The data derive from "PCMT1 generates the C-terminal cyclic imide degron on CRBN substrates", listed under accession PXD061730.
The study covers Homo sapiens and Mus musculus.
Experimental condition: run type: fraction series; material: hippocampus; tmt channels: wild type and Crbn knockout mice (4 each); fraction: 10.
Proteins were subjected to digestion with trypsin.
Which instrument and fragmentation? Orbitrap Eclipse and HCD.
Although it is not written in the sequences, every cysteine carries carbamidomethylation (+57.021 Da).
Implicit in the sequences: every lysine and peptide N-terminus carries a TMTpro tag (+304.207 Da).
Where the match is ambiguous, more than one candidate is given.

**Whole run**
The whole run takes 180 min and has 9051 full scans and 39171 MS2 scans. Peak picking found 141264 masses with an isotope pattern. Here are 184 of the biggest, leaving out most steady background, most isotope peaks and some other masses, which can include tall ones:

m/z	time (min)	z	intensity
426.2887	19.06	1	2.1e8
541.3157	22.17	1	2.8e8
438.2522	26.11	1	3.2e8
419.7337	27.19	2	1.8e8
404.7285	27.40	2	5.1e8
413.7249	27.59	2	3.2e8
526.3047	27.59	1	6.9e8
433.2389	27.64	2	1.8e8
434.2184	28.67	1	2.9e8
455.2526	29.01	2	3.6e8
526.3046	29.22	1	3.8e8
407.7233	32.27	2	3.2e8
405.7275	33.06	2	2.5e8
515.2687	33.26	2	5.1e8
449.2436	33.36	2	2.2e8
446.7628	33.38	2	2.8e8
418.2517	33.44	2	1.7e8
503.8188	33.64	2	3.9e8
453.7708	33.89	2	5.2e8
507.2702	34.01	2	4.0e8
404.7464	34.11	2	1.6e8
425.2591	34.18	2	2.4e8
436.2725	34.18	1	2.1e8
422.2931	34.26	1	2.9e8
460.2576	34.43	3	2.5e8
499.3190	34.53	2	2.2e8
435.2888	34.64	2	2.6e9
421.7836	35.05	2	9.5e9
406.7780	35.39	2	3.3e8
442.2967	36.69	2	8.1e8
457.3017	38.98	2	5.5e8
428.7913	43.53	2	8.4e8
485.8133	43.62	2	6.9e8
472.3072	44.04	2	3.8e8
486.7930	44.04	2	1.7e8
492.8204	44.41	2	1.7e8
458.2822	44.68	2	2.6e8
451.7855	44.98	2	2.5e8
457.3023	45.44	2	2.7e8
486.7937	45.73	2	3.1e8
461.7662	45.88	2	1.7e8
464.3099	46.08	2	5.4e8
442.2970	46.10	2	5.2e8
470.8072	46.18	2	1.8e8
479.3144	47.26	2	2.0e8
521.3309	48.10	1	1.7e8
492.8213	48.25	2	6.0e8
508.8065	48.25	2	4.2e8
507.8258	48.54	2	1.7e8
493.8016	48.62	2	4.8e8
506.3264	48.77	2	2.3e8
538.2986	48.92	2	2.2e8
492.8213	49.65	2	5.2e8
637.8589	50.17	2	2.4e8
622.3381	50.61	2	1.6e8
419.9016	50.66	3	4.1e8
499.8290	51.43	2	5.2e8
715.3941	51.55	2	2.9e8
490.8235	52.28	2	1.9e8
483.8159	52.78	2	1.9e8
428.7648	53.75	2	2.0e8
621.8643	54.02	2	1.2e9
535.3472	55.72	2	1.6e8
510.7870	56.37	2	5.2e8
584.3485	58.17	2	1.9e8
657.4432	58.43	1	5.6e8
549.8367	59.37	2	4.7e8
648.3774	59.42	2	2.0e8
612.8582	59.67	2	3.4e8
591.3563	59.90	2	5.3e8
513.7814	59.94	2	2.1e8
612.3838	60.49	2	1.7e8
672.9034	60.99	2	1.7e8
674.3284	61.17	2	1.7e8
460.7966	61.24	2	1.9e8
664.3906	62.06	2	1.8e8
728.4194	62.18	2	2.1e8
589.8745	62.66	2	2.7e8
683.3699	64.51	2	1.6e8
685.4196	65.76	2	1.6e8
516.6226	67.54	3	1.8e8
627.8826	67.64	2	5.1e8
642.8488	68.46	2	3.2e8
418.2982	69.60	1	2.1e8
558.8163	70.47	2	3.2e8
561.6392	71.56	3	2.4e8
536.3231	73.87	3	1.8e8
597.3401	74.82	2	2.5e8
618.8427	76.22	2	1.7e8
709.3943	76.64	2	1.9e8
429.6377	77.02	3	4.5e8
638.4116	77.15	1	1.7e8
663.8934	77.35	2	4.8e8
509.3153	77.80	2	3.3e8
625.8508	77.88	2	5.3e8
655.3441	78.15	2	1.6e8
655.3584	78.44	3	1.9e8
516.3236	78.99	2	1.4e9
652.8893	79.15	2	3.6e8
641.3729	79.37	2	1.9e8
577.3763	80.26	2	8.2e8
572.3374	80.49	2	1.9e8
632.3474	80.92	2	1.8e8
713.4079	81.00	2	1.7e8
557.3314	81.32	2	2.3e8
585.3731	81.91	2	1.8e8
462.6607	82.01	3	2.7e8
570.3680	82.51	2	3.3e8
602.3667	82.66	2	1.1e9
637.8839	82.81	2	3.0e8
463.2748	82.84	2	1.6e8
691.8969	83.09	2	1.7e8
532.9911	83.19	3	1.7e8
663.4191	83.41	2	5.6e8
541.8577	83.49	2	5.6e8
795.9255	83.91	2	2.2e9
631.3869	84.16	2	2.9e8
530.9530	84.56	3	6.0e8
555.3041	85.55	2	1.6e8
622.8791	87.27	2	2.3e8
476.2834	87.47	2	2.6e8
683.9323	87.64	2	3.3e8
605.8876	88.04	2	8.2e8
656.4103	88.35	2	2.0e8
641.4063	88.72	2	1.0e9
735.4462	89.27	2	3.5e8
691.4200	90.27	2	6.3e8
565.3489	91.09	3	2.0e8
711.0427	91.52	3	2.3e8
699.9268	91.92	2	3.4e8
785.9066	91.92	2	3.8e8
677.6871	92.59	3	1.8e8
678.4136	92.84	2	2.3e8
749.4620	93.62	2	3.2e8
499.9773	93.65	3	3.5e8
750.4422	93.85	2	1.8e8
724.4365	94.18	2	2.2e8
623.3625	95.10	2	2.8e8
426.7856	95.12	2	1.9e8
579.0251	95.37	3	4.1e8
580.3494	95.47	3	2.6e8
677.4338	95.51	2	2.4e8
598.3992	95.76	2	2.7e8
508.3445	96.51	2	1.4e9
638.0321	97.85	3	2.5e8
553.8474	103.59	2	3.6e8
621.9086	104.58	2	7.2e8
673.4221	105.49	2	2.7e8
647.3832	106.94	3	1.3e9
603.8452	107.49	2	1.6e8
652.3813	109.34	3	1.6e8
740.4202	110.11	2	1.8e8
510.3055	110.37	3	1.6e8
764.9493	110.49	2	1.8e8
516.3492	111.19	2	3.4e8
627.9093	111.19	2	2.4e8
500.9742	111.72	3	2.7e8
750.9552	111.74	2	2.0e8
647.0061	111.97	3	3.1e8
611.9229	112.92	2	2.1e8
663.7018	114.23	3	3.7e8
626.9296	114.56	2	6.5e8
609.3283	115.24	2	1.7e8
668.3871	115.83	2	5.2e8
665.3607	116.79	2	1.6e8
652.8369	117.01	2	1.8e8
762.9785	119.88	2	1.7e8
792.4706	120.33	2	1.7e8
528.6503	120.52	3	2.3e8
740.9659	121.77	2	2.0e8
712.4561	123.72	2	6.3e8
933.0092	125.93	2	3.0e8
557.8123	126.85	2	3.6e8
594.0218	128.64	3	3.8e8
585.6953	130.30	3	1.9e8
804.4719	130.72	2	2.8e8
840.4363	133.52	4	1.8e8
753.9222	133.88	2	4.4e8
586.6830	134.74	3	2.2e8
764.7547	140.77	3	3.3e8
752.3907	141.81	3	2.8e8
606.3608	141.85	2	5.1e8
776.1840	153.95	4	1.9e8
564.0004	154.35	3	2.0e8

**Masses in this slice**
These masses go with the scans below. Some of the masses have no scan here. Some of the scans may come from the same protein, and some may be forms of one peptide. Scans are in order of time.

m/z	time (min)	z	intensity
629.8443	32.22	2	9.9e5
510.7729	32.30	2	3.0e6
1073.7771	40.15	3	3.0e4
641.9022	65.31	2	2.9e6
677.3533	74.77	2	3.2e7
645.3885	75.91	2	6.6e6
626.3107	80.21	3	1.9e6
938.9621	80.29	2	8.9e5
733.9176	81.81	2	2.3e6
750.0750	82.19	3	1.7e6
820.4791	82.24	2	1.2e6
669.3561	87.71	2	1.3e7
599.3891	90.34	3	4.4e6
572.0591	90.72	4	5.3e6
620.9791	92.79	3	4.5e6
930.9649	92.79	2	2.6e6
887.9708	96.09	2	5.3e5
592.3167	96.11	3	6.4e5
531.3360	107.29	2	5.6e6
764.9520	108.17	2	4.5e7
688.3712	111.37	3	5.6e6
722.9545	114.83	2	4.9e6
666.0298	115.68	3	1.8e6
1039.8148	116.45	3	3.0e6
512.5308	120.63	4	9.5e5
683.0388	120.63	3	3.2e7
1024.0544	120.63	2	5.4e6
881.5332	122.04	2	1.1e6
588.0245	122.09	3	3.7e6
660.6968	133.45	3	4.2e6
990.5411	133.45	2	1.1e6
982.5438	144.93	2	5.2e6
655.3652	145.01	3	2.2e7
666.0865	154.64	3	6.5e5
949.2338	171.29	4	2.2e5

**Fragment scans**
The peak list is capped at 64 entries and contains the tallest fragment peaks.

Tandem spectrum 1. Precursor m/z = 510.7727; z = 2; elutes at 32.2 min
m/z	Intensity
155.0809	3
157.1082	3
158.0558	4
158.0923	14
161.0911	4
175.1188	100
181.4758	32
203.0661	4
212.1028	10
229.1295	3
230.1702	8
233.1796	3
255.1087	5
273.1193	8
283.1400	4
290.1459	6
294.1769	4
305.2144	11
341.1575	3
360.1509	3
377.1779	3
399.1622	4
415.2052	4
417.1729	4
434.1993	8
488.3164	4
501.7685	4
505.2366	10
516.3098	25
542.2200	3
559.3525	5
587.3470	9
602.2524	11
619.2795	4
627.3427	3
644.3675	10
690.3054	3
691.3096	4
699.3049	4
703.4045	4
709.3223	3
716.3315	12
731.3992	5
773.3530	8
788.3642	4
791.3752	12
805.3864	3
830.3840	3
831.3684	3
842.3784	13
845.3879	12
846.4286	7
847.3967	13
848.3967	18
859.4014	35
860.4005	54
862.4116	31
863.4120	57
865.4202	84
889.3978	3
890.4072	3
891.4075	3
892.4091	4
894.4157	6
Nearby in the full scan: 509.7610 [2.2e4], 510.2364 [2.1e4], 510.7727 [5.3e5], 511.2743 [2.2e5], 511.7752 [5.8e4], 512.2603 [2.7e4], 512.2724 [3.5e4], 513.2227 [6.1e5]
Explained peaks:
175.1188: y1 +R
290.1459: y2 +D
377.1779: y3 +S
434.1993: y4 +G
505.2366: y5 +A
619.2795: y6 +N
516.3098: b2 +PN
587.3470: b3 +A
644.3675: b4 +G
731.3992: b5 +S
846.4286: b6 +D
157.1082: y1-H2O
158.0923: y1-NH3
273.1193: y2-NH3
360.1509: y3-NH3
417.1729: y4-NH3
602.2524: y6-NH3
627.3427: b4-NH3
488.3164: a2
559.3525: a3
703.4045: a5
501.7685: prec-H2O^2+
305.2144: intact tag
Sequences that fit:
- PNAGSDR [near certain, 99%]
Protein: E3 SUMO-protein ligase RanBP2 (Ranbp2, Q9ERU9) (or a close relative)

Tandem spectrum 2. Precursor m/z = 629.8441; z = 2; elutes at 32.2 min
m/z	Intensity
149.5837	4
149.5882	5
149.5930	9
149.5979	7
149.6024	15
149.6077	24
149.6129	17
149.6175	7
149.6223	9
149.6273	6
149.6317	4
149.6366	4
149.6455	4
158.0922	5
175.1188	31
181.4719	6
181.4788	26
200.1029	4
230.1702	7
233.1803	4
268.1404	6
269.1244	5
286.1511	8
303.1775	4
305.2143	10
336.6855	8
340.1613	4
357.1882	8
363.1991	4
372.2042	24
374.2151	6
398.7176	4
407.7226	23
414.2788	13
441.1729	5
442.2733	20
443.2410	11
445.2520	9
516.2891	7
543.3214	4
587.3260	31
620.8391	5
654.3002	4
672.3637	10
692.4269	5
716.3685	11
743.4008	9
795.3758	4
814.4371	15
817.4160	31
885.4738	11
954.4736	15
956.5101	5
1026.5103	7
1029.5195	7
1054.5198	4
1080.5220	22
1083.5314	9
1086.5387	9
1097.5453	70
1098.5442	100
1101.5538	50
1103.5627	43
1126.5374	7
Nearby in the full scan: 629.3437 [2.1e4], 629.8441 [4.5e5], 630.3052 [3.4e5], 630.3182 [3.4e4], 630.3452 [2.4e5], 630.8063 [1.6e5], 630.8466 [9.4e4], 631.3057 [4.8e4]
Explained peaks:
175.1188: y1 +R
303.1775: y2 +Q
374.2151: y3 +A
445.2520: y4 +A
516.2891: y5 +A
587.3260: y6 +A
716.3685: y7 +E
817.4160: y8 +T
442.2733: b1 +H
543.3214: b2 +T
672.3637: b3 +E
743.4008: b4 +A
372.2042: b4^2+
814.4371: b5 +A
407.7226: b5^2+
885.4738: b6 +A
443.2410: b6^2+
956.5101: b7 +A
158.0922: y1-NH3
286.1511: y2-NH3
357.1882: y3-NH3
363.1991: b4-H2O^2+
398.7176: b5-H2O^2+
414.2788: a1
620.8391: prec-H2O^2+
305.2143: intact tag
Sequences that fit:
- HTEAAAAQR [near certain, 99%]
Protein: Heterogeneous nuclear ribonucleoprotein D0 (Hnrnpd, Q60668)

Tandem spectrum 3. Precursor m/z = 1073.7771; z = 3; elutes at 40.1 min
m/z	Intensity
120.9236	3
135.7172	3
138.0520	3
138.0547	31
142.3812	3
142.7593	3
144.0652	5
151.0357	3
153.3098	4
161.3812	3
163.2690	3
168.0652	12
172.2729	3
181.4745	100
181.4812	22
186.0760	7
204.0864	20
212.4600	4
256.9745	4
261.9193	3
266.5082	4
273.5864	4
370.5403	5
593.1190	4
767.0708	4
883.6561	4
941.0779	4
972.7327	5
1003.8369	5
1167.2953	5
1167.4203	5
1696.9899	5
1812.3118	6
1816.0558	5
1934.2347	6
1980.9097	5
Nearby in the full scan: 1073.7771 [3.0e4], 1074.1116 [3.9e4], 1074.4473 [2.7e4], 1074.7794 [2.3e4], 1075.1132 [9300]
Explained peaks: none made
Sequences that fit: none found

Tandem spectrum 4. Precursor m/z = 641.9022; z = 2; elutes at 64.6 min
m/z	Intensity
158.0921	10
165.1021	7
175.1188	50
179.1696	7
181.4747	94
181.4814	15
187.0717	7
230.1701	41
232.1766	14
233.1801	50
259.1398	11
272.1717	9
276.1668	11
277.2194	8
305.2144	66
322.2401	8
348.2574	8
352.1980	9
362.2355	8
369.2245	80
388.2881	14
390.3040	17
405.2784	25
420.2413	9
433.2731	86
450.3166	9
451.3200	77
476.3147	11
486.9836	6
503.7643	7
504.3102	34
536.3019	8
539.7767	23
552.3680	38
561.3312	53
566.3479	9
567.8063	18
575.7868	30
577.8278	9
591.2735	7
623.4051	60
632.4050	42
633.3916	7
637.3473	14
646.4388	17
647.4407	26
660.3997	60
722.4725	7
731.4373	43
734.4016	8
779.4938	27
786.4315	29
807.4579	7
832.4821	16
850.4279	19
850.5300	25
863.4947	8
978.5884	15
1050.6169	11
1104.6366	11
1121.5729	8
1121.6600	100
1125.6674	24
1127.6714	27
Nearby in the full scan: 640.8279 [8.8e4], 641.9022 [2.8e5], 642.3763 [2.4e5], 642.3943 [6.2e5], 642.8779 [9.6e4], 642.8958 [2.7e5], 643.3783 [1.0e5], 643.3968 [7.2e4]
Explained peaks:
451.3200: y1 +K
552.3680: y2 +T
623.4051: y3 +A
722.4725: y4 +V
779.4938: y5 +G
850.5300: y6 +A
433.2731: b1 +Q
504.3102: b2 +A
561.3312: b3 +G
660.3997: b4 +V
731.4373: b5 +A
832.4821: b6 +T
405.2784: a1
476.3147: a2
632.4050: a4
633.3916: prec-NH3^2+
305.2144: intact tag
Sequences that fit:
- QAGVATK [near certain, 99%]
Protein: Glycogen debranching enzyme (Agl, F8VPN4)

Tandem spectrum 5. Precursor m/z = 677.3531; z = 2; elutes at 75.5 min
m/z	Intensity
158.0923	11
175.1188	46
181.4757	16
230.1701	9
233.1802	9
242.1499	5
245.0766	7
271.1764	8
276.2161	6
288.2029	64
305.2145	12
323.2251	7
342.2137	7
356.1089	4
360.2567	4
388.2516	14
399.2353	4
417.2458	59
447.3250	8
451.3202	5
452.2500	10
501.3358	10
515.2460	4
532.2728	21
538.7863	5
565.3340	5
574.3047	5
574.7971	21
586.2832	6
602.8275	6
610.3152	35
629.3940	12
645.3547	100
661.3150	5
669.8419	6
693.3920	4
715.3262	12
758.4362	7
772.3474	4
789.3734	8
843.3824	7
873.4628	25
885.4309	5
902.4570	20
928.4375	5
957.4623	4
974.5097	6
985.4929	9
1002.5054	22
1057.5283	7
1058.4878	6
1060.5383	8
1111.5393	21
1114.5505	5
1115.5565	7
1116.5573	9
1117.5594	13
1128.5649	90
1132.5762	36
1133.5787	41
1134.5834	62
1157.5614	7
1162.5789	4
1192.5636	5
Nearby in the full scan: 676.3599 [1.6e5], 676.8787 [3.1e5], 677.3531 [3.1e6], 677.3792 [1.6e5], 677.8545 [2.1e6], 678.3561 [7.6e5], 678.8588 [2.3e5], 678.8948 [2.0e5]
Explained peaks:
175.1188: y1 +R
288.2029: y2 +L
417.2458: y3 +E
532.2728: y4 +D
661.3150: y5 +E
789.3734: y6 +Q
902.4570: y7 +L
452.2500: b1 +M[+15.9949]
565.3340: b2 +L
693.3920: b3 +Q
158.0923: y1-NH3
271.1764: y2-NH3
399.2353: y3-H2O
515.2460: y4-NH3
772.3474: y6-NH3
885.4309: y7-NH3
501.3358: b2-CH4SO
629.3940: b3-CH4SO
758.4362: b4-CH4SO
873.4628: b5-CH4SO
1002.5054: b6-CH4SO
645.3547: prec-CH4SO^2+
305.2145: intact tag
Sequences that fit:
- M[+15.9949]LQEDELR [near certain, 99%]
Protein: ADP-ribosylation factor 5 (Arf5, P84084)

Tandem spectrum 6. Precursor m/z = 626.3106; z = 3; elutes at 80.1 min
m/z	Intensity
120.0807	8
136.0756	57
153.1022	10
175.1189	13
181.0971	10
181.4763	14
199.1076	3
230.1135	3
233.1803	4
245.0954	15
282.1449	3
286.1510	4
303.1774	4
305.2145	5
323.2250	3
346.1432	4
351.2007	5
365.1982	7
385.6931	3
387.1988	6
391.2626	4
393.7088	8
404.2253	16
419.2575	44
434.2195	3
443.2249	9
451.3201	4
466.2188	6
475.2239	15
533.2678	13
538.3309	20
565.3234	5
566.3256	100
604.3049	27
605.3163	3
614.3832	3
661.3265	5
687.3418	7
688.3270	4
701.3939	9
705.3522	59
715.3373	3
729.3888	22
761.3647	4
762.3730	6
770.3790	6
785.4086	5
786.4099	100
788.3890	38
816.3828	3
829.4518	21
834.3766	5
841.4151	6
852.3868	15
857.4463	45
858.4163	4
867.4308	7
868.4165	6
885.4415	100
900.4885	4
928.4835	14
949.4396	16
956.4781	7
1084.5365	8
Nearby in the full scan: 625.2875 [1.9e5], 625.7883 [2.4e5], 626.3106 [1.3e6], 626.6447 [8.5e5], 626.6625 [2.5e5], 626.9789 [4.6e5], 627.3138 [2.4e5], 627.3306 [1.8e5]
Explained peaks:
175.1189: y1 +R
303.1774: y2 +Q
404.2253: y3 +T
533.2678: y4 +E
604.3049: y5 +A
705.3522: y6 +T
852.3868: y7 +M[+15.9949]
949.4396: y8 +P
475.2239: y8^2+
419.2575: b1 +N
566.3256: b2 +F
729.3888: b3 +Y
786.4099: b4 +G
857.4463: b5 +A
928.4835: b6 +A
286.1510: y2-NH3
387.1988: y3-NH3
687.3418: y6-H2O
688.3270: y6-NH3
788.3890: y7-CH4SO
834.3766: y7-H2O
885.4415: y8-CH4SO
443.2249: y8-CH4SO^2+
466.2188: y8-H2O^2+
956.4781: y9-CH4SO
1084.5365: y11-CH4SO
391.2626: a1
538.3309: a2
701.3939: a3
829.4518: a5
900.4885: a6
230.1135: int TQ
245.0954: int PM[+15.9949]
346.1432: int PM[+15.9949]T
120.0807: imm. F
136.0756: imm. Y
305.2145: intact tag
Sequences that fit:
- NFYGAAPM[+15.9949]TAETQR [near certain, 99%]
Protein: Long-chain-fatty-acid--CoA ligase ACSBG1 (Acsbg1, Q99PU5)

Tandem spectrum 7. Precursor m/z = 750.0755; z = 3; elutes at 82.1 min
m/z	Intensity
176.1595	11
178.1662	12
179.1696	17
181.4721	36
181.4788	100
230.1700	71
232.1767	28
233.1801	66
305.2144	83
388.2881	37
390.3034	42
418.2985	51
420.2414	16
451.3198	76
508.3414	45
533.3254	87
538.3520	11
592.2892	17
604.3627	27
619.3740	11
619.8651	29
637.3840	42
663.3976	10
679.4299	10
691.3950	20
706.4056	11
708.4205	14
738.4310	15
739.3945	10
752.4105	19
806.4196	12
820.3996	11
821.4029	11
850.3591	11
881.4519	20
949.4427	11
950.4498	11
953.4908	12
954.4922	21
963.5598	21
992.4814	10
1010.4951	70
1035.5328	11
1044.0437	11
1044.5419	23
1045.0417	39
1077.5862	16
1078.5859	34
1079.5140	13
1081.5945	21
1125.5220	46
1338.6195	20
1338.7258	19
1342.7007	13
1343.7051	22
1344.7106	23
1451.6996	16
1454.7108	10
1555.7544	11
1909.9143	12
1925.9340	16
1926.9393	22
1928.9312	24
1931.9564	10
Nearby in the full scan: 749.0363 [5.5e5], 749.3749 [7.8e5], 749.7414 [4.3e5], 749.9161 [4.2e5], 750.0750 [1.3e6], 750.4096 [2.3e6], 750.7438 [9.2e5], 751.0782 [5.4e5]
Explained peaks:
451.3198: y1 +K
508.3414: y2 +G
637.3840: y3 +E
752.4105: y4 +D
881.4519: y5 +E
1010.4951: y6 +E
1125.5220: y7 +N[+0.9840]
418.2985: b1 +I
533.3254: b2 +D
604.3627: b3 +A
691.3950: b4 +S
619.8651: b6^2+ +KN[+0.9840]
806.4196: b9^2+ +EED
619.3740: y3-H2O
992.4814: y6-H2O
390.3034: a1
663.3976: a4
706.4056: int DASK
305.2144: intact tag
Sequences that fit:
- IDASKN[+0.9840]EEDEGK [near certain, 99%]
Protein: a variant or close relative of Heterogeneous nuclear ribonucleoprotein D0 (Hnrnpd, Q60668)

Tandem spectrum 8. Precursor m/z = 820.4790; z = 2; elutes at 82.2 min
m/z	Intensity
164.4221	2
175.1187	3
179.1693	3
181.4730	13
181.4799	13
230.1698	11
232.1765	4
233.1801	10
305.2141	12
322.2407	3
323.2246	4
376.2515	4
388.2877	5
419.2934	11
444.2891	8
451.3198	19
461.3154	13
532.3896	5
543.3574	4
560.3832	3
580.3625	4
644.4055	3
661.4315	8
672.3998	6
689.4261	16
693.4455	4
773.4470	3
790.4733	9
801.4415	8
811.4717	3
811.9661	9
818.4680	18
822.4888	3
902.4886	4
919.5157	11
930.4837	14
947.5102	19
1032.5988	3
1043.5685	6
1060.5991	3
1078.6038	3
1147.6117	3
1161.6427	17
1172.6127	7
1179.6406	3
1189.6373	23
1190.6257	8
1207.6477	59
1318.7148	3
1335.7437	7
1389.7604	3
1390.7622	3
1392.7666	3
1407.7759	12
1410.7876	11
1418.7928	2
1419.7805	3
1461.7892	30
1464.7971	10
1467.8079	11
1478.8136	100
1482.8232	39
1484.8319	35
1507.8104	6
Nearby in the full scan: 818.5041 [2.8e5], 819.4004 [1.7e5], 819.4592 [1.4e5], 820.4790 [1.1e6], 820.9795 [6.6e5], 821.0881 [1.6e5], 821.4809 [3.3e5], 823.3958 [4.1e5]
Explained peaks:
451.3198: y1 +K
580.3625: y2 +E
693.4455: y3 +L
822.4888: y4 +E
1179.6406: y7 +VEE
461.3154: b1 +R
560.3832: b2 +V
689.4261: b3 +E
818.4680: b4 +E
947.5102: b5 +E
1060.5991: b6 +L
1189.6373: b7 +E
543.3574: b2-NH3
672.3998: b3-NH3
801.4415: b4-NH3
930.4837: b5-NH3
1043.5685: b6-NH3
1172.6127: b7-NH3
532.3896: a2
661.4315: a3
790.4733: a4
919.5157: a5
1032.5988: a6
1161.6427: a7
811.4717: prec-H2O^2+
811.9661: prec-NH3^2+
305.2141: intact tag
Sequences that fit:
- RVEEELEK [near certain, 99%]
Protein: Arginine and glutamate-rich protein 1 (Arglu1, Q3UL36)

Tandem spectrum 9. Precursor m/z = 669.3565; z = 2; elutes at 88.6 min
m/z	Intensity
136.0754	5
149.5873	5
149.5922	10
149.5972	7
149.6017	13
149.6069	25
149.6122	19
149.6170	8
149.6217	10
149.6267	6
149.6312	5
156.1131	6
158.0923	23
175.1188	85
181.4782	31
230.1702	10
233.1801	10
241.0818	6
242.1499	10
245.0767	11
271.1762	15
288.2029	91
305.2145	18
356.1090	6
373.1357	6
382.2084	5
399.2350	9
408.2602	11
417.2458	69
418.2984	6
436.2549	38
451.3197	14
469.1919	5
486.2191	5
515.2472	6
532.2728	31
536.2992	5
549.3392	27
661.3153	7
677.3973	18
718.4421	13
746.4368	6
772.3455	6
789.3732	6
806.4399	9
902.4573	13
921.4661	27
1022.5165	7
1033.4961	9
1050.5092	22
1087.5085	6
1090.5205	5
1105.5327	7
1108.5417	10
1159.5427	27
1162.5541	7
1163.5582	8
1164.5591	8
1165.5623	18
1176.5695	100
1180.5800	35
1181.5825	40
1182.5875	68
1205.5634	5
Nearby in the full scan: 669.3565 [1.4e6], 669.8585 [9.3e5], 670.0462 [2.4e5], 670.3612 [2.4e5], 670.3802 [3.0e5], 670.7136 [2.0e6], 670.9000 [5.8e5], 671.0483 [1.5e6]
Relative to scan 5, this peptide measures about 15.99 Da lighter. Recurring here: scan 5's y1, y2, y3, y4, y5, y6 and y7. Shifted by that mass: that scan's b1 to 436.2549, b2 to 549.3392, b3 to 677.3973.
Explained peaks:
175.1188: y1 +R
288.2029: y2 +L
417.2458: y3 +E
532.2728: y4 +D
661.3153: y5 +E
789.3732: y6 +Q
902.4573: y7 +L
436.2549: b1 +M
549.3392: b2 +L
677.3973: b3 +Q
806.4399: b4 +E
921.4661: b5 +D
1050.5092: b6 +E
158.0923: y1-NH3
271.1762: y2-NH3
399.2350: y3-H2O
515.2472: y4-NH3
772.3455: y6-NH3
408.2602: a1
1022.5165: a6
242.1499: int LQ
245.0767: int ED
373.1357: int QED
486.2191: int LQED
305.2145: intact tag
Sequences that fit:
- MLQEDELR [near certain, 99%]
Protein: ADP-ribosylation factor 5 (Arf5, P84084)

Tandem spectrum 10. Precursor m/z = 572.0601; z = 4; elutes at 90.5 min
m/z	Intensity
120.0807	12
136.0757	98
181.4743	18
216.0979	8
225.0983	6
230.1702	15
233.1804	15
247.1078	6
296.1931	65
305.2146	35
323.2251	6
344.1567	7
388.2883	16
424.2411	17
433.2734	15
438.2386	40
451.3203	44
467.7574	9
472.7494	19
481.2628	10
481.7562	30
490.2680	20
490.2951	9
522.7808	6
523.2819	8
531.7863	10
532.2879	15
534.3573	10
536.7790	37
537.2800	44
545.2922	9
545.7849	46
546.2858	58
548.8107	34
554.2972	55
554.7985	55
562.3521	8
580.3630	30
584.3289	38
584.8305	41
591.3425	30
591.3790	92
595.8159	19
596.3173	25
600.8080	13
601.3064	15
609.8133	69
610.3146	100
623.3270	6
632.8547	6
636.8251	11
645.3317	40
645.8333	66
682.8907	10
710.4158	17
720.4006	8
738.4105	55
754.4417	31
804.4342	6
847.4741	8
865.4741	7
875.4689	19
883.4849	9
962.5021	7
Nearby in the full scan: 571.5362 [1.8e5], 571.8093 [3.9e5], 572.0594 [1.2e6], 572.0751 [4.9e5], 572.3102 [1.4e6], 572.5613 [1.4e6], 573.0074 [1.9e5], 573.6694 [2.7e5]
Explained peaks:
451.3203: y1 +K
534.3573: y2 +T[-18.0106]
591.3790: y3 +G
296.1931: y3^2+
754.4417: y4 +Y
883.4849: y5 +E
433.2734: b1 +Q
490.2951: b2 +G
591.3425: b3 +T
738.4105: b4 +F
875.4689: b5 +H
438.2386: b5^2+
962.5021: b6 +S
481.7562: b6^2+
545.7849: b7^2+ +Q
609.8133: b8^2+ +Q
645.3317: b9^2+ +A
865.4741: y5-H2O
720.4006: b4-H2O
472.7494: b6-H2O^2+
536.7790: b7-H2O^2+
600.8080: b8-H2O^2+
636.8251: b9-NH3^2+
710.4158: a4
847.4741: a5
216.0979: int SQ
225.0983: int HS
344.1567: int SQQ
120.0807: imm. F
136.0757: imm. Y
305.2146: intact tag
537.2800: b7-H2O^2+ M+1
546.2858: b7^2+ M+1
601.3064: b8-H2O^2+ M+1
610.3146: b8^2+ M+1
Sequences that fit:
- QGTFHSQQALEYGT[-18.0106]K [very likely, 90%]
Protein: Succinate--CoA ligase [ADP/GDP-forming] subunit alpha, mitochondrial (Suclg1, Q9WUM5)

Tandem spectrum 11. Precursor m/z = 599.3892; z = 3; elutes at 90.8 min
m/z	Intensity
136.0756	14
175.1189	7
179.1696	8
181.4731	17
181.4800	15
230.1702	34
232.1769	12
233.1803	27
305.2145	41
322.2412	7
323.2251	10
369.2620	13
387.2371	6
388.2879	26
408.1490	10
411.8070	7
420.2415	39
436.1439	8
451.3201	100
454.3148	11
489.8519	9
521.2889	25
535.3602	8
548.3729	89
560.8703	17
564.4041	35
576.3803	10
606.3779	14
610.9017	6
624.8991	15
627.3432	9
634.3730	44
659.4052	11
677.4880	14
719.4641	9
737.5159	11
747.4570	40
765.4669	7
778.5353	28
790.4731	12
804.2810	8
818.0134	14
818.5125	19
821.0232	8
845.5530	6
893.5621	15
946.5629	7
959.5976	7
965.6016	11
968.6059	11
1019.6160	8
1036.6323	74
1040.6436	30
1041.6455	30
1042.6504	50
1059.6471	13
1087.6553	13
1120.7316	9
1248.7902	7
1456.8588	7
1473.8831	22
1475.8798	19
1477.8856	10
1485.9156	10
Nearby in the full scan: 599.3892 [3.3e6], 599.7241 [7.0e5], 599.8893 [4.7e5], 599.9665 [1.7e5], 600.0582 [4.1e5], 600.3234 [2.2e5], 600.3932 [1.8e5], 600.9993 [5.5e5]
Explained peaks:
451.3201: y1 +K
548.3729: y2 +P
790.4731: y4 +NQ
946.5629: y6 +GV
1059.6471: y7 +I
737.5159: b1 +K
369.2620: b1^2+
454.3148: b3^2+ +IG
1120.7316: b5 +VN
560.8703: b5^2+
1248.7902: b6 +Q
624.8991: b6^2+
659.4052: y3-NH3
305.2145: intact tag
Sequences that fit:
- KIGVNQPK [near certain, 99%]
Protein: T-complex protein 1 subunit beta (Cct2, P80314)

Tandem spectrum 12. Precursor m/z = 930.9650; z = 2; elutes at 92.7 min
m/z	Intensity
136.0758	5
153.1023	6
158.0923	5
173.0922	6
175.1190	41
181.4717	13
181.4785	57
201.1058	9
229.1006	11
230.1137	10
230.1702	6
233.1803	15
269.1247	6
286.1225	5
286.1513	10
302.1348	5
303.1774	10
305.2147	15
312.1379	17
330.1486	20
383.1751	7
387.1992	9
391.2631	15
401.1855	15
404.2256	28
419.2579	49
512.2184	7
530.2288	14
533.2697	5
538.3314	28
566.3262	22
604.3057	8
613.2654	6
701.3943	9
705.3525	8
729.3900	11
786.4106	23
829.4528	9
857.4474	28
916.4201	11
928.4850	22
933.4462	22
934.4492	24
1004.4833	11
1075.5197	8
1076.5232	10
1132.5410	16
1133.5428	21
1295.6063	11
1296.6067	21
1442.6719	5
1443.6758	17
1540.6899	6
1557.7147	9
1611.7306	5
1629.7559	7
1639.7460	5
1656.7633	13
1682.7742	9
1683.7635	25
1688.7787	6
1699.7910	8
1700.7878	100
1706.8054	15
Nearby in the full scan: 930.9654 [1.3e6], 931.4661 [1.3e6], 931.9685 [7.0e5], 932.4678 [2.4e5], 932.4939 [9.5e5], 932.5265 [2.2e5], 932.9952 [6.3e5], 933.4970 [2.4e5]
Compared with scan 6, this peptide measures about 15.99 Da lighter. Recurring here: that scan's b5, b6, y1, y2, y3, y4, y5 and y6. Shifted by that mass: scan 6's y8 to 933.4462.
Explained peaks:
175.1190: y1 +R
303.1774: y2 +Q
404.2256: y3 +T
533.2697: y4 +E
604.3057: y5 +A
705.3525: y6 +T
933.4462: y8 +PM
1004.4833: y9 +A
1075.5197: y10 +A
1132.5410: y11 +G
1295.6063: y12 +Y
1442.6719: y13 +F
419.2579: b1 +N
566.3262: b2 +F
729.3900: b3 +Y
786.4106: b4 +G
857.4474: b5 +A
928.4850: b6 +A
158.0923: y1-NH3
286.1513: y2-NH3
387.1992: y3-NH3
916.4201: y8-NH3
391.2631: a1
538.3314: a2
701.3943: a3
829.4528: a5
173.0922: int TA
201.1058: int PM-CO
229.1006: int PM
230.1137: int TQ
302.1348: int TAE
312.1379: int PMT-H2O
330.1486: int PMT
401.1855: int APMT
530.2288: int PMTAE
136.0758: imm. Y
305.2147: intact tag
934.4492: y8 M+1
1076.5232: y10 M+1
1133.5428: y11 M+1
Sequences that fit:
- NFYGAAPMTAETQR [near certain, 99%]
Protein: Long-chain-fatty-acid--CoA ligase ACSBG1 (Acsbg1, Q99PU5)

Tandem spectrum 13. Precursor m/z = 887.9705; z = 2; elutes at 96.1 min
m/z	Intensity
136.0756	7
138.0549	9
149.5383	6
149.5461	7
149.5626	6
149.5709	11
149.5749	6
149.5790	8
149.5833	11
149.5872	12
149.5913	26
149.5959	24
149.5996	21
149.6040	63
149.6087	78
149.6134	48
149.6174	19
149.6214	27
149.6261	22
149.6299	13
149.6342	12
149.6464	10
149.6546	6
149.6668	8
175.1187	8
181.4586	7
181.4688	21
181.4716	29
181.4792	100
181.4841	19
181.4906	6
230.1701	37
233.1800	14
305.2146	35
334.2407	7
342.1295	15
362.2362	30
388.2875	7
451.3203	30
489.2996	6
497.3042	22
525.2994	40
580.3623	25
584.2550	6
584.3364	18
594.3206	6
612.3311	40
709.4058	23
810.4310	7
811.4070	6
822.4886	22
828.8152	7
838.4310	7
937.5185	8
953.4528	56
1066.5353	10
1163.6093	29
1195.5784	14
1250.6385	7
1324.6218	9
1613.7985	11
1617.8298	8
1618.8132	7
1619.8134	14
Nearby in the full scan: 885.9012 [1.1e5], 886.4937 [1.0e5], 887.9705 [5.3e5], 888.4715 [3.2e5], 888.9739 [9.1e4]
Explained peaks:
451.3203: y1 +K
580.3623: y2 +E
709.4058: y3 +E
822.4886: y4 +L
937.5185: y5 +D
1163.6093: y7 +PE
1250.6385: y8 +S
362.2362: b1 +G
525.2994: b2 +Y
612.3311: b3 +S
838.4310: b5 +PE
953.4528: b6 +D
1066.5353: b7 +L
1195.5784: b8 +E
1324.6218: b9 +E
594.3206: b3-H2O
334.2407: a1
497.3042: a2
584.3364: a3
810.4310: a5
342.1295: int PED
584.2550: int PEDLE
136.0756: imm. Y
305.2146: intact tag
Sequences that fit:
- GYSPEDLEEK [near certain, 99%]
Protein: Gem-associated protein 6 (Gemin6, Q9CX53)

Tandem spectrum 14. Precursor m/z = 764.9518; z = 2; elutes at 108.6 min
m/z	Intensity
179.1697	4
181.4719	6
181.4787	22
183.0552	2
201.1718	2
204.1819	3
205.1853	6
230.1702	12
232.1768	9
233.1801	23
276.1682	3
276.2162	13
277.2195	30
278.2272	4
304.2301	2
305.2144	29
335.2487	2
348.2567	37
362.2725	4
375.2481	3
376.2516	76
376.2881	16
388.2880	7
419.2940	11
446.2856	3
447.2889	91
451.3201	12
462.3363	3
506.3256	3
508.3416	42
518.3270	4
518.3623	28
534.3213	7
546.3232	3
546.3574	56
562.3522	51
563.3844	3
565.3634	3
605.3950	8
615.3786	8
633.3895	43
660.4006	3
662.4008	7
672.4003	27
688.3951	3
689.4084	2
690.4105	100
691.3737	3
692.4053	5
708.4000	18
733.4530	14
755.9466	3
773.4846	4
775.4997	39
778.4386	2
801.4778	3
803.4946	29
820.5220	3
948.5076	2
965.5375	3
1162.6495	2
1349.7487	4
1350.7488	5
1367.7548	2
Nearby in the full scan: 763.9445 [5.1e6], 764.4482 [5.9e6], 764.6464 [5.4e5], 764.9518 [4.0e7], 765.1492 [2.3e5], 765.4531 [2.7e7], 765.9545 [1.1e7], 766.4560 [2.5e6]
Explained peaks: none made
Sequences that fit: unknown

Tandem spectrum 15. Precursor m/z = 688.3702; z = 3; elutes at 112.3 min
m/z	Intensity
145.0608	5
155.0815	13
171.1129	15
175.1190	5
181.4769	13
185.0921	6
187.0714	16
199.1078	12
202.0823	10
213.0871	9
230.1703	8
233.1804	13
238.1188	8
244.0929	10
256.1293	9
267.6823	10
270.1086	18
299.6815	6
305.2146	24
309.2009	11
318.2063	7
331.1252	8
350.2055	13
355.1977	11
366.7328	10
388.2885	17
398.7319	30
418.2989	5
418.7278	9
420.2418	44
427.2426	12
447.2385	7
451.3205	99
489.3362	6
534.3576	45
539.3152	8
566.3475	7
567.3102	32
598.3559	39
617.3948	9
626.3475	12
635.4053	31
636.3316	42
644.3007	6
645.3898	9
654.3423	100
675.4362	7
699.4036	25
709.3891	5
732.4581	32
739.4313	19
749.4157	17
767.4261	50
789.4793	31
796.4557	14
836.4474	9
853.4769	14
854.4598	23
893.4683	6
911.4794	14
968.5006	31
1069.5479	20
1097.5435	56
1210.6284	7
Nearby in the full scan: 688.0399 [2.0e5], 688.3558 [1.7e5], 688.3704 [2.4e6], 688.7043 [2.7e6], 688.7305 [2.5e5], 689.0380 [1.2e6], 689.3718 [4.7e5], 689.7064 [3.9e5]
Explained peaks:
451.3205: y1 +K
598.3559: y2 +M[+15.9949]
299.6815: y2^2+
699.4036: y3 +T
350.2055: y3^2+
796.4557: y4 +P
398.7319: y4^2+
853.4769: y5 +G
427.2426: y5^2+
420.2418: b1 +D
567.3102: b2 +F
654.3423: b3 +S
767.4261: b4 +I
854.4598: b5 +S
911.4794: b6 +G
968.5006: b7 +G
1097.5435: b8 +E
1210.6284: b9 +L
534.3576: y2-CH4SO
267.6823: y2-CH4SO^2+
635.4053: y3-CH4SO
318.2063: y3-CH4SO^2+
732.4581: y4-CH4SO
366.7328: y4-CH4SO^2+
789.4793: y5-CH4SO
418.7278: y5-NH3^2+
636.3316: b3-H2O
749.4157: b4-H2O
836.4474: b5-H2O
893.4683: b6-H2O
539.3152: a2
626.3475: a3
739.4313: a4
1069.5479: a8
145.0608: int SG
155.0815: int GP
171.1129: int LG
187.0714: int GE
199.1078: int PT
202.0823: int SGG
238.1188: int GPT-H2O
244.0929: int GGE
256.1293: int GPT
331.1252: int SGGE
305.2146: intact tag
Sequences that fit:
- DFSISGGELGPTM[+15.9949]K [near certain, 99%]
Protein: Long-chain-fatty-acid--CoA ligase ACSBG1 (Acsbg1, Q99PU5)

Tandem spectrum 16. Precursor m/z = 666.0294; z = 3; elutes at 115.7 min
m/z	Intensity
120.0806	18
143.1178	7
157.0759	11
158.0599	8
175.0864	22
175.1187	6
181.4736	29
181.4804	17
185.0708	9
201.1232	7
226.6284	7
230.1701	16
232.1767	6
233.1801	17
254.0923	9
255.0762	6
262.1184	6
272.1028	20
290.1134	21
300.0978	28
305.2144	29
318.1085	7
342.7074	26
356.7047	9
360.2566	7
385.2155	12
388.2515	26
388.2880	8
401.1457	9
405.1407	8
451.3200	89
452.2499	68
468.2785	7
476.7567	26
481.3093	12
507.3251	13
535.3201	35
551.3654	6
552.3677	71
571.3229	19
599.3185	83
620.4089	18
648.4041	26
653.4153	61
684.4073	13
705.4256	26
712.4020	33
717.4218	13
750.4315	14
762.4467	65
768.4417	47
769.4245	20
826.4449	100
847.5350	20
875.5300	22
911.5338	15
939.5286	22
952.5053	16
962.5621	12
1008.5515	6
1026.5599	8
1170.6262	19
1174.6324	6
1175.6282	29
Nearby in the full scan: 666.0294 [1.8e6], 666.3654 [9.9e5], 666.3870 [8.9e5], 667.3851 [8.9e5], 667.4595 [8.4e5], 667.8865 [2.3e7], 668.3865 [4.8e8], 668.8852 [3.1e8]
Explained peaks:
451.3200: y1 +K
552.3677: y2 +T
653.4153: y3 +T
768.4417: y4 +D
1170.6262: y7 +LSW[+15.9949]
452.2499: b1 +M[+15.9949]
599.3185: b2 +F
712.4020: b3 +I
769.4245: b4 +G
826.4449: b5 +G
939.5286: b6 +L
1026.5599: b7 +S
750.4315: y4-H2O
952.5053: y5-H2O
476.7567: y5-H2O^2+
535.3201: b2-CH4SO
648.4041: b3-CH4SO
705.4256: b4-CH4SO
762.4467: b5-CH4SO
875.5300: b6-CH4SO
962.5621: b7-CH4SO
1008.5515: b7-H2O
571.3229: a2
684.4073: a3
911.5338: a6
201.1232: int LS
262.1184: int SW[+15.9949]-CO
272.1028: int SW[+15.9949]-H2O
290.1134: int SW[+15.9949]
318.1085: int W[+15.9949]D
405.1407: int SW[+15.9949]D
120.0806: imm. F
305.2144: intact tag
Sequences that fit:
- M[+15.9949]FIGGLSW[+15.9949]DTTK [very likely, 90%]
Protein: Heterogeneous nuclear ribonucleoprotein D0 (Hnrnpd, Q60668)

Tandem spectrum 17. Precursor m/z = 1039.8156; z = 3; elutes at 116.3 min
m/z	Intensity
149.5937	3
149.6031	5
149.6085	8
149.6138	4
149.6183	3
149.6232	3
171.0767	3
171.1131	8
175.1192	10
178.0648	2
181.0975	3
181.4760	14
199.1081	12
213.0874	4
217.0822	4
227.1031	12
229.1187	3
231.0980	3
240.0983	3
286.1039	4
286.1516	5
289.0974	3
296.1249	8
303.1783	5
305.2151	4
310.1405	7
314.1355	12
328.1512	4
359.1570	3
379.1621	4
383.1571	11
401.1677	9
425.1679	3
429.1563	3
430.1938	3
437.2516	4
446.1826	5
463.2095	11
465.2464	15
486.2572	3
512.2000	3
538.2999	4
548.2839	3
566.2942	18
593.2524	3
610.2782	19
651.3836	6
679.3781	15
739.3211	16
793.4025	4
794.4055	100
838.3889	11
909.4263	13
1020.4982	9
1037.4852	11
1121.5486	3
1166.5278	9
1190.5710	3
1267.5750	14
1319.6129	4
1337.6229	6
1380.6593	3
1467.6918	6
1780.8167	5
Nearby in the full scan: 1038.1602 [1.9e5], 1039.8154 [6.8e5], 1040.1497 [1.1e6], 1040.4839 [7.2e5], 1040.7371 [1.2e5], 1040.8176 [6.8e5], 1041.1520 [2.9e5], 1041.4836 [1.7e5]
Explained peaks:
175.1192: y1 +R
303.1783: y2 +Q
463.2095: y3 +C
610.2782: y4 +F
739.3211: y5 +E
838.3889: y6 +V
909.4263: y7 +A
1037.4852: y8 +Q
1166.5278: y9 +E
1267.5750: y10 +T
1380.6593: y11 +L
1467.6918: y12 +S
1780.8167: y15 +PTD
465.2464: b1 +C
566.2942: b2 +T
679.3781: b3 +L
794.4055: b4 +D
1020.4982: b6 +PE
1121.5486: b7 +T
1337.6229: b9 +SE
286.1516: y2-NH3
446.1826: y3-NH3
593.2524: y4-NH3
548.2839: b2-H2O
1190.5710: b8-H2O
1319.6129: b9-H2O
437.2516: a1
538.2999: a2
651.3836: a3
171.1131: int AV
181.0975: int PT-H2O
199.1081: int PT
213.0874: int DP
217.0822: int SE
227.1031: int PE
229.1187: int LD
231.0980: int ET
289.0974: int CQ
296.1249: int SEP-H2O
310.1405: int PET-H2O
314.1355: int SEP
328.1512: int PET
359.1570: int TEQ
401.1677: int PTDS
430.1938: int TEQA
305.2151: intact tag
Sequences that fit:
- CTLDPETSEPTDSLTEQAVEFCQR [near certain, 99%]
Protein: Long-chain-fatty-acid--CoA ligase ACSBG1 (Acsbg1, Q99PU5)

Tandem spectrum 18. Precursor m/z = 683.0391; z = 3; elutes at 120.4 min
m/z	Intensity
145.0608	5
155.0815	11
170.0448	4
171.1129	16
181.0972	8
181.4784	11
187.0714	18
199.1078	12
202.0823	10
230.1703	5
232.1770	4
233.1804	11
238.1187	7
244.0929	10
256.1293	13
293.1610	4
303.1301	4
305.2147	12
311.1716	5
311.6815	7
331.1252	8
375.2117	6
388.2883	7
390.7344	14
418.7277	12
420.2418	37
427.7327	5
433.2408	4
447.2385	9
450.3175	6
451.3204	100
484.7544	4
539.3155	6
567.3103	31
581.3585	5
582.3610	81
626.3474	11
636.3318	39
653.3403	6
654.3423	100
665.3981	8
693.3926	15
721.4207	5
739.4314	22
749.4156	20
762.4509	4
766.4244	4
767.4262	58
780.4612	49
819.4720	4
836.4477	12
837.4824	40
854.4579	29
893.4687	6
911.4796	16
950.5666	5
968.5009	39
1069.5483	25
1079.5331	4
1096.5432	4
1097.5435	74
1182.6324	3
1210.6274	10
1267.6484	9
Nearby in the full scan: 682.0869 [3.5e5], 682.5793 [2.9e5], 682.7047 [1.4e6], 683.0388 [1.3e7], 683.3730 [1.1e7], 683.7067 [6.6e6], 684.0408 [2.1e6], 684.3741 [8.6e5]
Against scan 15, the neutral mass is about 15.99 Da lighter. The peaks in common include that scan's b3, b4, b5, b6, b7, b8, b9 and y1. Shifted by that mass, divided by the ion's charge: that scan's y2 to 582.3610, y4 to 780.4612, y4^2+ to 390.7344, y5 to 837.4824.
Explained peaks:
451.3204: y1 +K
582.3610: y2 +M
780.4612: y4 +PT
390.7344: y4^2+
837.4824: y5 +G
950.5666: y6 +L
420.2418: b1 +D
567.3103: b2 +F
654.3423: b3 +S
767.4262: b4 +I
854.4579: b5 +S
911.4796: b6 +G
968.5009: b7 +G
1097.5435: b8 +E
1210.6274: b9 +L
1267.6484: b10 +G
665.3981: y3-H2O
762.4509: y4-H2O
819.4720: y5-H2O
636.3318: b3-H2O
749.4156: b4-H2O
836.4477: b5-H2O
893.4687: b6-H2O
1079.5331: b8-H2O
539.3155: a2
626.3474: a3
739.4314: a4
1069.5483: a8
1182.6324: a9
145.0608: int SG
155.0815: int GP
171.1129: int LG
181.0972: int PT-H2O
187.0714: int GE
199.1078: int PT
202.0823: int SGG
238.1187: int GPT-H2O
244.0929: int GGE
256.1293: int GPT
331.1252: int SGGE
305.2147: intact tag
Sequences that fit:
- DFSISGGELGPTMK [near certain, 99%]
Protein: Long-chain-fatty-acid--CoA ligase ACSBG1 (Acsbg1, Q99PU5)

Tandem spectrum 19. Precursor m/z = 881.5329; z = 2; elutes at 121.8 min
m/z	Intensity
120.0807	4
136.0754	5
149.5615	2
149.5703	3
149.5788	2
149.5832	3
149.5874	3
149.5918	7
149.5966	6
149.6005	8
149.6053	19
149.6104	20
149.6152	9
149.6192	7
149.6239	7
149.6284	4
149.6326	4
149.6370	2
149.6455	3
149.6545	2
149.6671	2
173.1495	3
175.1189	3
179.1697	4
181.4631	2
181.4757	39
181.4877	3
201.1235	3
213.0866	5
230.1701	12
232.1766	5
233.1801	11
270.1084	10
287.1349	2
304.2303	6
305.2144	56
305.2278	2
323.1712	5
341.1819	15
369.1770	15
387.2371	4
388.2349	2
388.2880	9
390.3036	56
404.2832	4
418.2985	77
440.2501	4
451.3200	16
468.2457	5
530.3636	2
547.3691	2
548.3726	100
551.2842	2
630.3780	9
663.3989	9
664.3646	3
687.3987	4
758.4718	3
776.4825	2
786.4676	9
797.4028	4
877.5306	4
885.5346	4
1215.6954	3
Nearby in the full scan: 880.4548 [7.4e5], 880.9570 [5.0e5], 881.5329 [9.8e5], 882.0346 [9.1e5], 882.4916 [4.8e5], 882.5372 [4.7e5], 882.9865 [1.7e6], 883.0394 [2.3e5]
Explained peaks:
451.3200: y1 +K
548.3726: y2 +P
663.3989: y3 +D
776.4825: y4 +L
877.5306: y5 +T
418.2985: b1 +I
630.3780: b3 +PD
687.3987: b4 +G
786.4676: b5 +V
885.5346: b6 +V
530.3636: y2-H2O
758.4718: y4-H2O
390.3036: a1
201.1235: int VT
213.0866: int PD
270.1084: int PDG
369.1770: int PDGV
468.2457: int PDGVV
305.2144: intact tag
Sequences that fit:
- IPDGVVTLDPK [near certain, 99%]
Protein: Calsyntenin-1 (Clstn1, Q9EPL2)

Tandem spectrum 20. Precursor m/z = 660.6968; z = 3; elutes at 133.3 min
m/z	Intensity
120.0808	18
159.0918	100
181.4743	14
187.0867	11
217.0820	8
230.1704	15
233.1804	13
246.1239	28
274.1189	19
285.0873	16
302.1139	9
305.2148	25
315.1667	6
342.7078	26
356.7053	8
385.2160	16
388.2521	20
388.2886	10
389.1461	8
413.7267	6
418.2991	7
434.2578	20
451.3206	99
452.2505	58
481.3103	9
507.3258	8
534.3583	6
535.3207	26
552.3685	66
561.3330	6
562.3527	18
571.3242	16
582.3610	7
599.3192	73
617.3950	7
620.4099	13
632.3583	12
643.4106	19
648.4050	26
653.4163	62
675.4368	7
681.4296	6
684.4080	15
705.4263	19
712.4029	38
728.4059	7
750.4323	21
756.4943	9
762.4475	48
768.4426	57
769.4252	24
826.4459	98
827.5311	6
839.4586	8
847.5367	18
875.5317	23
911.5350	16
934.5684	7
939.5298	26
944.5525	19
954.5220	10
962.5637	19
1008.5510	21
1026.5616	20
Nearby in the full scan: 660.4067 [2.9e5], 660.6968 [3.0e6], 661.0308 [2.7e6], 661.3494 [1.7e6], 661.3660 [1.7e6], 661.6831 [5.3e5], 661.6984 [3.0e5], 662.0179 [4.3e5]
Compared with scan 16, the neutral mass is about 16.00 Da lighter. Recurring here: scan 16's b4, b5, b6, b7, y1, y2, y3 and y4.
Explained peaks:
451.3206: y1 +K
552.3685: y2 +T
653.4163: y3 +T
768.4426: y4 +D
954.5220: y5 +W
452.2505: b1 +M[+15.9949]
599.3192: b2 +F
712.4029: b3 +I
769.4252: b4 +G
826.4459: b5 +G
939.5298: b6 +L
1026.5616: b7 +S
534.3583: y2-H2O
750.4323: y4-H2O
535.3207: b2-CH4SO
648.4050: b3-CH4SO
705.4263: b4-CH4SO
762.4475: b5-CH4SO
875.5317: b6-CH4SO
962.5637: b7-CH4SO
1008.5510: b7-H2O
571.3242: a2
684.4080: a3
911.5350: a6
217.0820: int DT
246.1239: int SW-CO
274.1189: int SW
302.1139: int WD
315.1667: int GGLS
389.1461: int SWD
120.0808: imm. F
159.0918: imm. W
305.2148: intact tag
Sequences that fit:
- M[+15.9949]FIGGLSWDTTK [near certain, 99%]
Protein: Heterogeneous nuclear ribonucleoprotein D0 (Hnrnpd, Q60668)
Apparently also in the isolation window: LGPALATGNVVVMK (3+, m/z 660.07): y2 582.3610, b4 643.4106, y3 681.4296, b5 756.4943, b6 827.5311

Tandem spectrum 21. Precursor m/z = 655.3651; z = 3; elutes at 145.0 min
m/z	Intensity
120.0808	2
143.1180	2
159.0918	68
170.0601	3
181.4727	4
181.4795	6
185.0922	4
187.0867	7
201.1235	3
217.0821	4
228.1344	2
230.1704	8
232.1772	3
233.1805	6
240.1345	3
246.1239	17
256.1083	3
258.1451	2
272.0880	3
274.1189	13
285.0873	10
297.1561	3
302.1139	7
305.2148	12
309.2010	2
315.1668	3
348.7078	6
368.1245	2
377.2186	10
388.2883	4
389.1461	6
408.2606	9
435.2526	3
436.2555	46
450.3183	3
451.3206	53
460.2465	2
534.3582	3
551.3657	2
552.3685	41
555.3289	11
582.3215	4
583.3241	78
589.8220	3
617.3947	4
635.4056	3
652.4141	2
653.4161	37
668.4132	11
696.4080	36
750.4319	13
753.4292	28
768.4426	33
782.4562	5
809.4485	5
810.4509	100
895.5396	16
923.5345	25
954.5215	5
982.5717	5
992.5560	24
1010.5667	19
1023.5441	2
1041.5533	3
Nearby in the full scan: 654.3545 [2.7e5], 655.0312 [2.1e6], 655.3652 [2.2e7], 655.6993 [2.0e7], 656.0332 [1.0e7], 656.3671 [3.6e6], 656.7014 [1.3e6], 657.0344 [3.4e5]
Compared with scan 20, this peptide measures about 16.00 Da lighter. Recurring here: that scan's y1, y2, y3, y4 and y5. Moved by the same mass: scan 20's b1 to 436.2555, b2 to 583.3241, b3 to 696.4080, b4 to 753.4292, b5 to 810.4509.
Explained peaks:
451.3206: y1 +K
552.3685: y2 +T
653.4161: y3 +T
768.4426: y4 +D
954.5215: y5 +W
1041.5533: y6 +S
436.2555: b1 +M
583.3241: b2 +F
696.4080: b3 +I
753.4292: b4 +G
810.4509: b5 +G
923.5345: b6 +L
1010.5667: b7 +S
534.3582: y2-H2O
635.4056: y3-H2O
750.4319: y4-H2O
1023.5441: y6-H2O
992.5560: b7-H2O
408.2606: a1
555.3289: a2
668.4132: a3
782.4562: a5
895.5396: a6
982.5717: a7
201.1235: int LS
217.0821: int DT
228.1344: int IGG
240.1345: int GLS-H2O
246.1239: int SW-CO
256.1083: int SW-H2O
258.1451: int GLS
274.1189: int SW
302.1139: int WD
315.1668: int GGLS
389.1461: int SWD
120.0808: imm. F
159.0918: imm. W
305.2148: intact tag
Sequences that fit:
- MFIGGLSWDTTK [near certain, 99%]
Protein: Heterogeneous nuclear ribonucleoprotein D0 (Hnrnpd, Q60668)

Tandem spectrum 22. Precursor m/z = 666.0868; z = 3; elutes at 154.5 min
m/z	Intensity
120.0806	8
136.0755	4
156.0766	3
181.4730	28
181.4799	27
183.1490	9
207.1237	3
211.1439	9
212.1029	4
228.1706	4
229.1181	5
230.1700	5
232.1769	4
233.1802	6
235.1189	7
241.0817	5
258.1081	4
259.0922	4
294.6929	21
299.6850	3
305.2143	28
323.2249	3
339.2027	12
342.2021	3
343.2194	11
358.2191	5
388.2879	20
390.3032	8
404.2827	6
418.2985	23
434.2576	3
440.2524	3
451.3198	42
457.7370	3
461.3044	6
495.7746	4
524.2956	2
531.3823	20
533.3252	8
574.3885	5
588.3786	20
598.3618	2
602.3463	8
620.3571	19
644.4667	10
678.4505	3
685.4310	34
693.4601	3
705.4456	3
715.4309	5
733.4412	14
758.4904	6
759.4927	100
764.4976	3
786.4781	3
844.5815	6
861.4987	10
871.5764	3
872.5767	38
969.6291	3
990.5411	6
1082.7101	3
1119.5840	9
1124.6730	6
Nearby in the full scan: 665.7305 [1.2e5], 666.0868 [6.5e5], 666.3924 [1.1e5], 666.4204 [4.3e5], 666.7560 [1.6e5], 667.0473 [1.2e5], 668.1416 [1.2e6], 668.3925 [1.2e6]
Explained peaks:
451.3198: y1 +K
588.3786: y2 +H
294.6929: y2^2+
685.4310: y3 +P
343.2194: y3^2+
786.4781: y4 +T
1124.6730: y7 +PLQ
733.4412: y10^2+ +LDI
418.2985: b1 +L
531.3823: b2 +L
644.4667: b3 +L
759.4927: b4 +D
872.5767: b5 +I
969.6291: b6 +P
1082.7101: b7 +L
390.3032: a1
844.5815: a5
183.1490: int IP-CO
207.1237: int PH-CO
211.1439: int IP
229.1181: int LD
235.1189: int PH
339.2027: int PLQ
342.2021: int LLD
440.2524: int PLQT
305.2143: intact tag
Sequences that fit:
- LLLDIPLQTPHK [near certain, 99%]
Protein: E3 SUMO-protein ligase RanBP2 (Ranbp2, Q9ERU9) (or a close relative)

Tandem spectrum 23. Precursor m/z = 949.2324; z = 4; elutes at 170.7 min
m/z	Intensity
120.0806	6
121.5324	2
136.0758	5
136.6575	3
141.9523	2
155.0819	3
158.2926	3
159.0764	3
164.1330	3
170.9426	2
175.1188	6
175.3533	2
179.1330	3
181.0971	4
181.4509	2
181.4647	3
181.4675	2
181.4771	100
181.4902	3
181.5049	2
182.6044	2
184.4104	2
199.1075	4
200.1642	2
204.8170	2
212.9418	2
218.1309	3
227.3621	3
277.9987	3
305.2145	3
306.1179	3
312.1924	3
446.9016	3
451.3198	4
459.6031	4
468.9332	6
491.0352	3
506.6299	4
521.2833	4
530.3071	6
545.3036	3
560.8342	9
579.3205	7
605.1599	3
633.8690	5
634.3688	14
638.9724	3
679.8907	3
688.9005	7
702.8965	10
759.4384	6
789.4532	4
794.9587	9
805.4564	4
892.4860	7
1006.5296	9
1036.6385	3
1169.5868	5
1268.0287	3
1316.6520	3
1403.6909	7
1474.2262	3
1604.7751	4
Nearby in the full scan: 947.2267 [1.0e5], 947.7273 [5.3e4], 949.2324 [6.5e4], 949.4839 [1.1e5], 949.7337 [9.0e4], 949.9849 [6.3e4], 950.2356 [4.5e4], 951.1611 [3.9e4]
Explained peaks:
175.1188: y1 +R
545.3036: y4 +EQL
805.4564: y6 +FL
892.4860: y7 +S
1006.5296: y8 +N
1169.5868: y9 +Y
1316.6520: y10 +F
1403.6909: y11 +S
560.8342: b5^2+
634.3688: b6^2+ +F
702.8965: b7^2+ +H
468.9332: b7^3+
759.4384: b8^2+ +L
506.6299: b8^3+
794.9587: b9^2+ +A
530.3071: b9^3+
579.3205: b10^3+ +M[+15.9949]
120.0806: imm. F
136.0758: imm. Y
305.2145: intact tag
Sequences that fit:
- GNKPDFHLAM[+15.9949]PTEQAESFYNSFLEQLR [near certain, 99%]
Protein: D-aminoacyl-tRNA deacylase 1 (Dtd1, Q9DD18)

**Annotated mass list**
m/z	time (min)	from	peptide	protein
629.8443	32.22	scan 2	HTEAAAAQR	Hnrnpd
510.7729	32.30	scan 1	PNAGSDR	Ranbp2 (or a close relative)
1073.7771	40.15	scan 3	unknown	-
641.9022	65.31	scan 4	QAGVATK	Agl
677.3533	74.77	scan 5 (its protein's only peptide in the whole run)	M[+15.9949]LQEDELR	Arf5 (rests on one peptide)
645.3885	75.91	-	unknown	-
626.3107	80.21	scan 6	NFYGAAPM[+15.9949]TAETQR	Acsbg1
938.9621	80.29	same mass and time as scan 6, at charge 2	NFYGAAPM[+15.9949]TAETQR	Acsbg1
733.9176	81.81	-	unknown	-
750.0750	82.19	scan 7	IDASKN[+0.9840]EEDEGK	a variant or close relative of Hnrnpd
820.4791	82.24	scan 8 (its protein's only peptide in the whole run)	RVEEELEK	Arglu1 (rests on one peptide)
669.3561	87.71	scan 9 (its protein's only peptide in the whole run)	MLQEDELR	Arf5 (rests on one peptide)
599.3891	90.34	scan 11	KIGVNQPK	Cct2
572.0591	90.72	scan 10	QGTFHSQQALEYGT[-18.0106]K	Suclg1
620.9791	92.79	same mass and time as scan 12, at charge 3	NFYGAAPMTAETQR	Acsbg1
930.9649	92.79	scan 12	NFYGAAPMTAETQR	Acsbg1
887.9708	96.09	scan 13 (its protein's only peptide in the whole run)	GYSPEDLEEK	Gemin6 (rests on one peptide)
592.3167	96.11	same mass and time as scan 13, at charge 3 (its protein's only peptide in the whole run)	GYSPEDLEEK	Gemin6 (rests on one peptide)
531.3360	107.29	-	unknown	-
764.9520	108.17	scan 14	unknown	-
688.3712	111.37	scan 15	DFSISGGELGPTM[+15.9949]K	Acsbg1
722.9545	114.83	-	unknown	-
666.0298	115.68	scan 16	M[+15.9949]FIGGLSW[+15.9949]DTTK	Hnrnpd
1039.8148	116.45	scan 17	CTLDPETSEPTDSLTEQAVEFCQR	Acsbg1
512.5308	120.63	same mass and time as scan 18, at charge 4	DFSISGGELGPTMK	Acsbg1
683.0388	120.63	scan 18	DFSISGGELGPTMK	Acsbg1
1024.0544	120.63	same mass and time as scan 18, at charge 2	DFSISGGELGPTMK	Acsbg1
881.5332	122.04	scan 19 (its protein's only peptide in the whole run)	IPDGVVTLDPK	Clstn1 (rests on one peptide)
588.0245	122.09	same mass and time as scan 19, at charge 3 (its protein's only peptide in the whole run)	IPDGVVTLDPK	Clstn1 (rests on one peptide)
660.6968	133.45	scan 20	M[+15.9949]FIGGLSWDTTK	Hnrnpd
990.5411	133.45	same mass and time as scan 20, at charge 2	M[+15.9949]FIGGLSWDTTK	Hnrnpd
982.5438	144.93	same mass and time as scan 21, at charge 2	MFIGGLSWDTTK	Hnrnpd
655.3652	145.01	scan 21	MFIGGLSWDTTK	Hnrnpd
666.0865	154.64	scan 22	LLLDIPLQTPHK	Ranbp2 (or a close relative)
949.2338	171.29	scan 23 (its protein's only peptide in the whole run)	GNKPDFHLAM[+15.9949]PTEQAESFYNSFLEQLR	Dtd1 (rests on one peptide)

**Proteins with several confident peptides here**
- Scans 1 and 22: 2 peptides of E3 SUMO-protein ligase RanBP2 (Ranbp2, Q9ERU9). These scans cover residues 1250-1256 and 1982-1993 of its 3053 residues. Each could also come from a close relative.
- Scans 2, 7, 16, 20 and 21: 3 peptides of Heterogeneous nuclear ribonucleoprotein D0 (Hnrnpd, Q60668) or of its close relatives.
- Scans 6, 12, 15, 17 and 18: 3 peptides of Long-chain-fatty-acid--CoA ligase ACSBG1 (Acsbg1, Q99PU5). These scans cover residues 445-458, 612-635 and 685-698 of its 721 residues.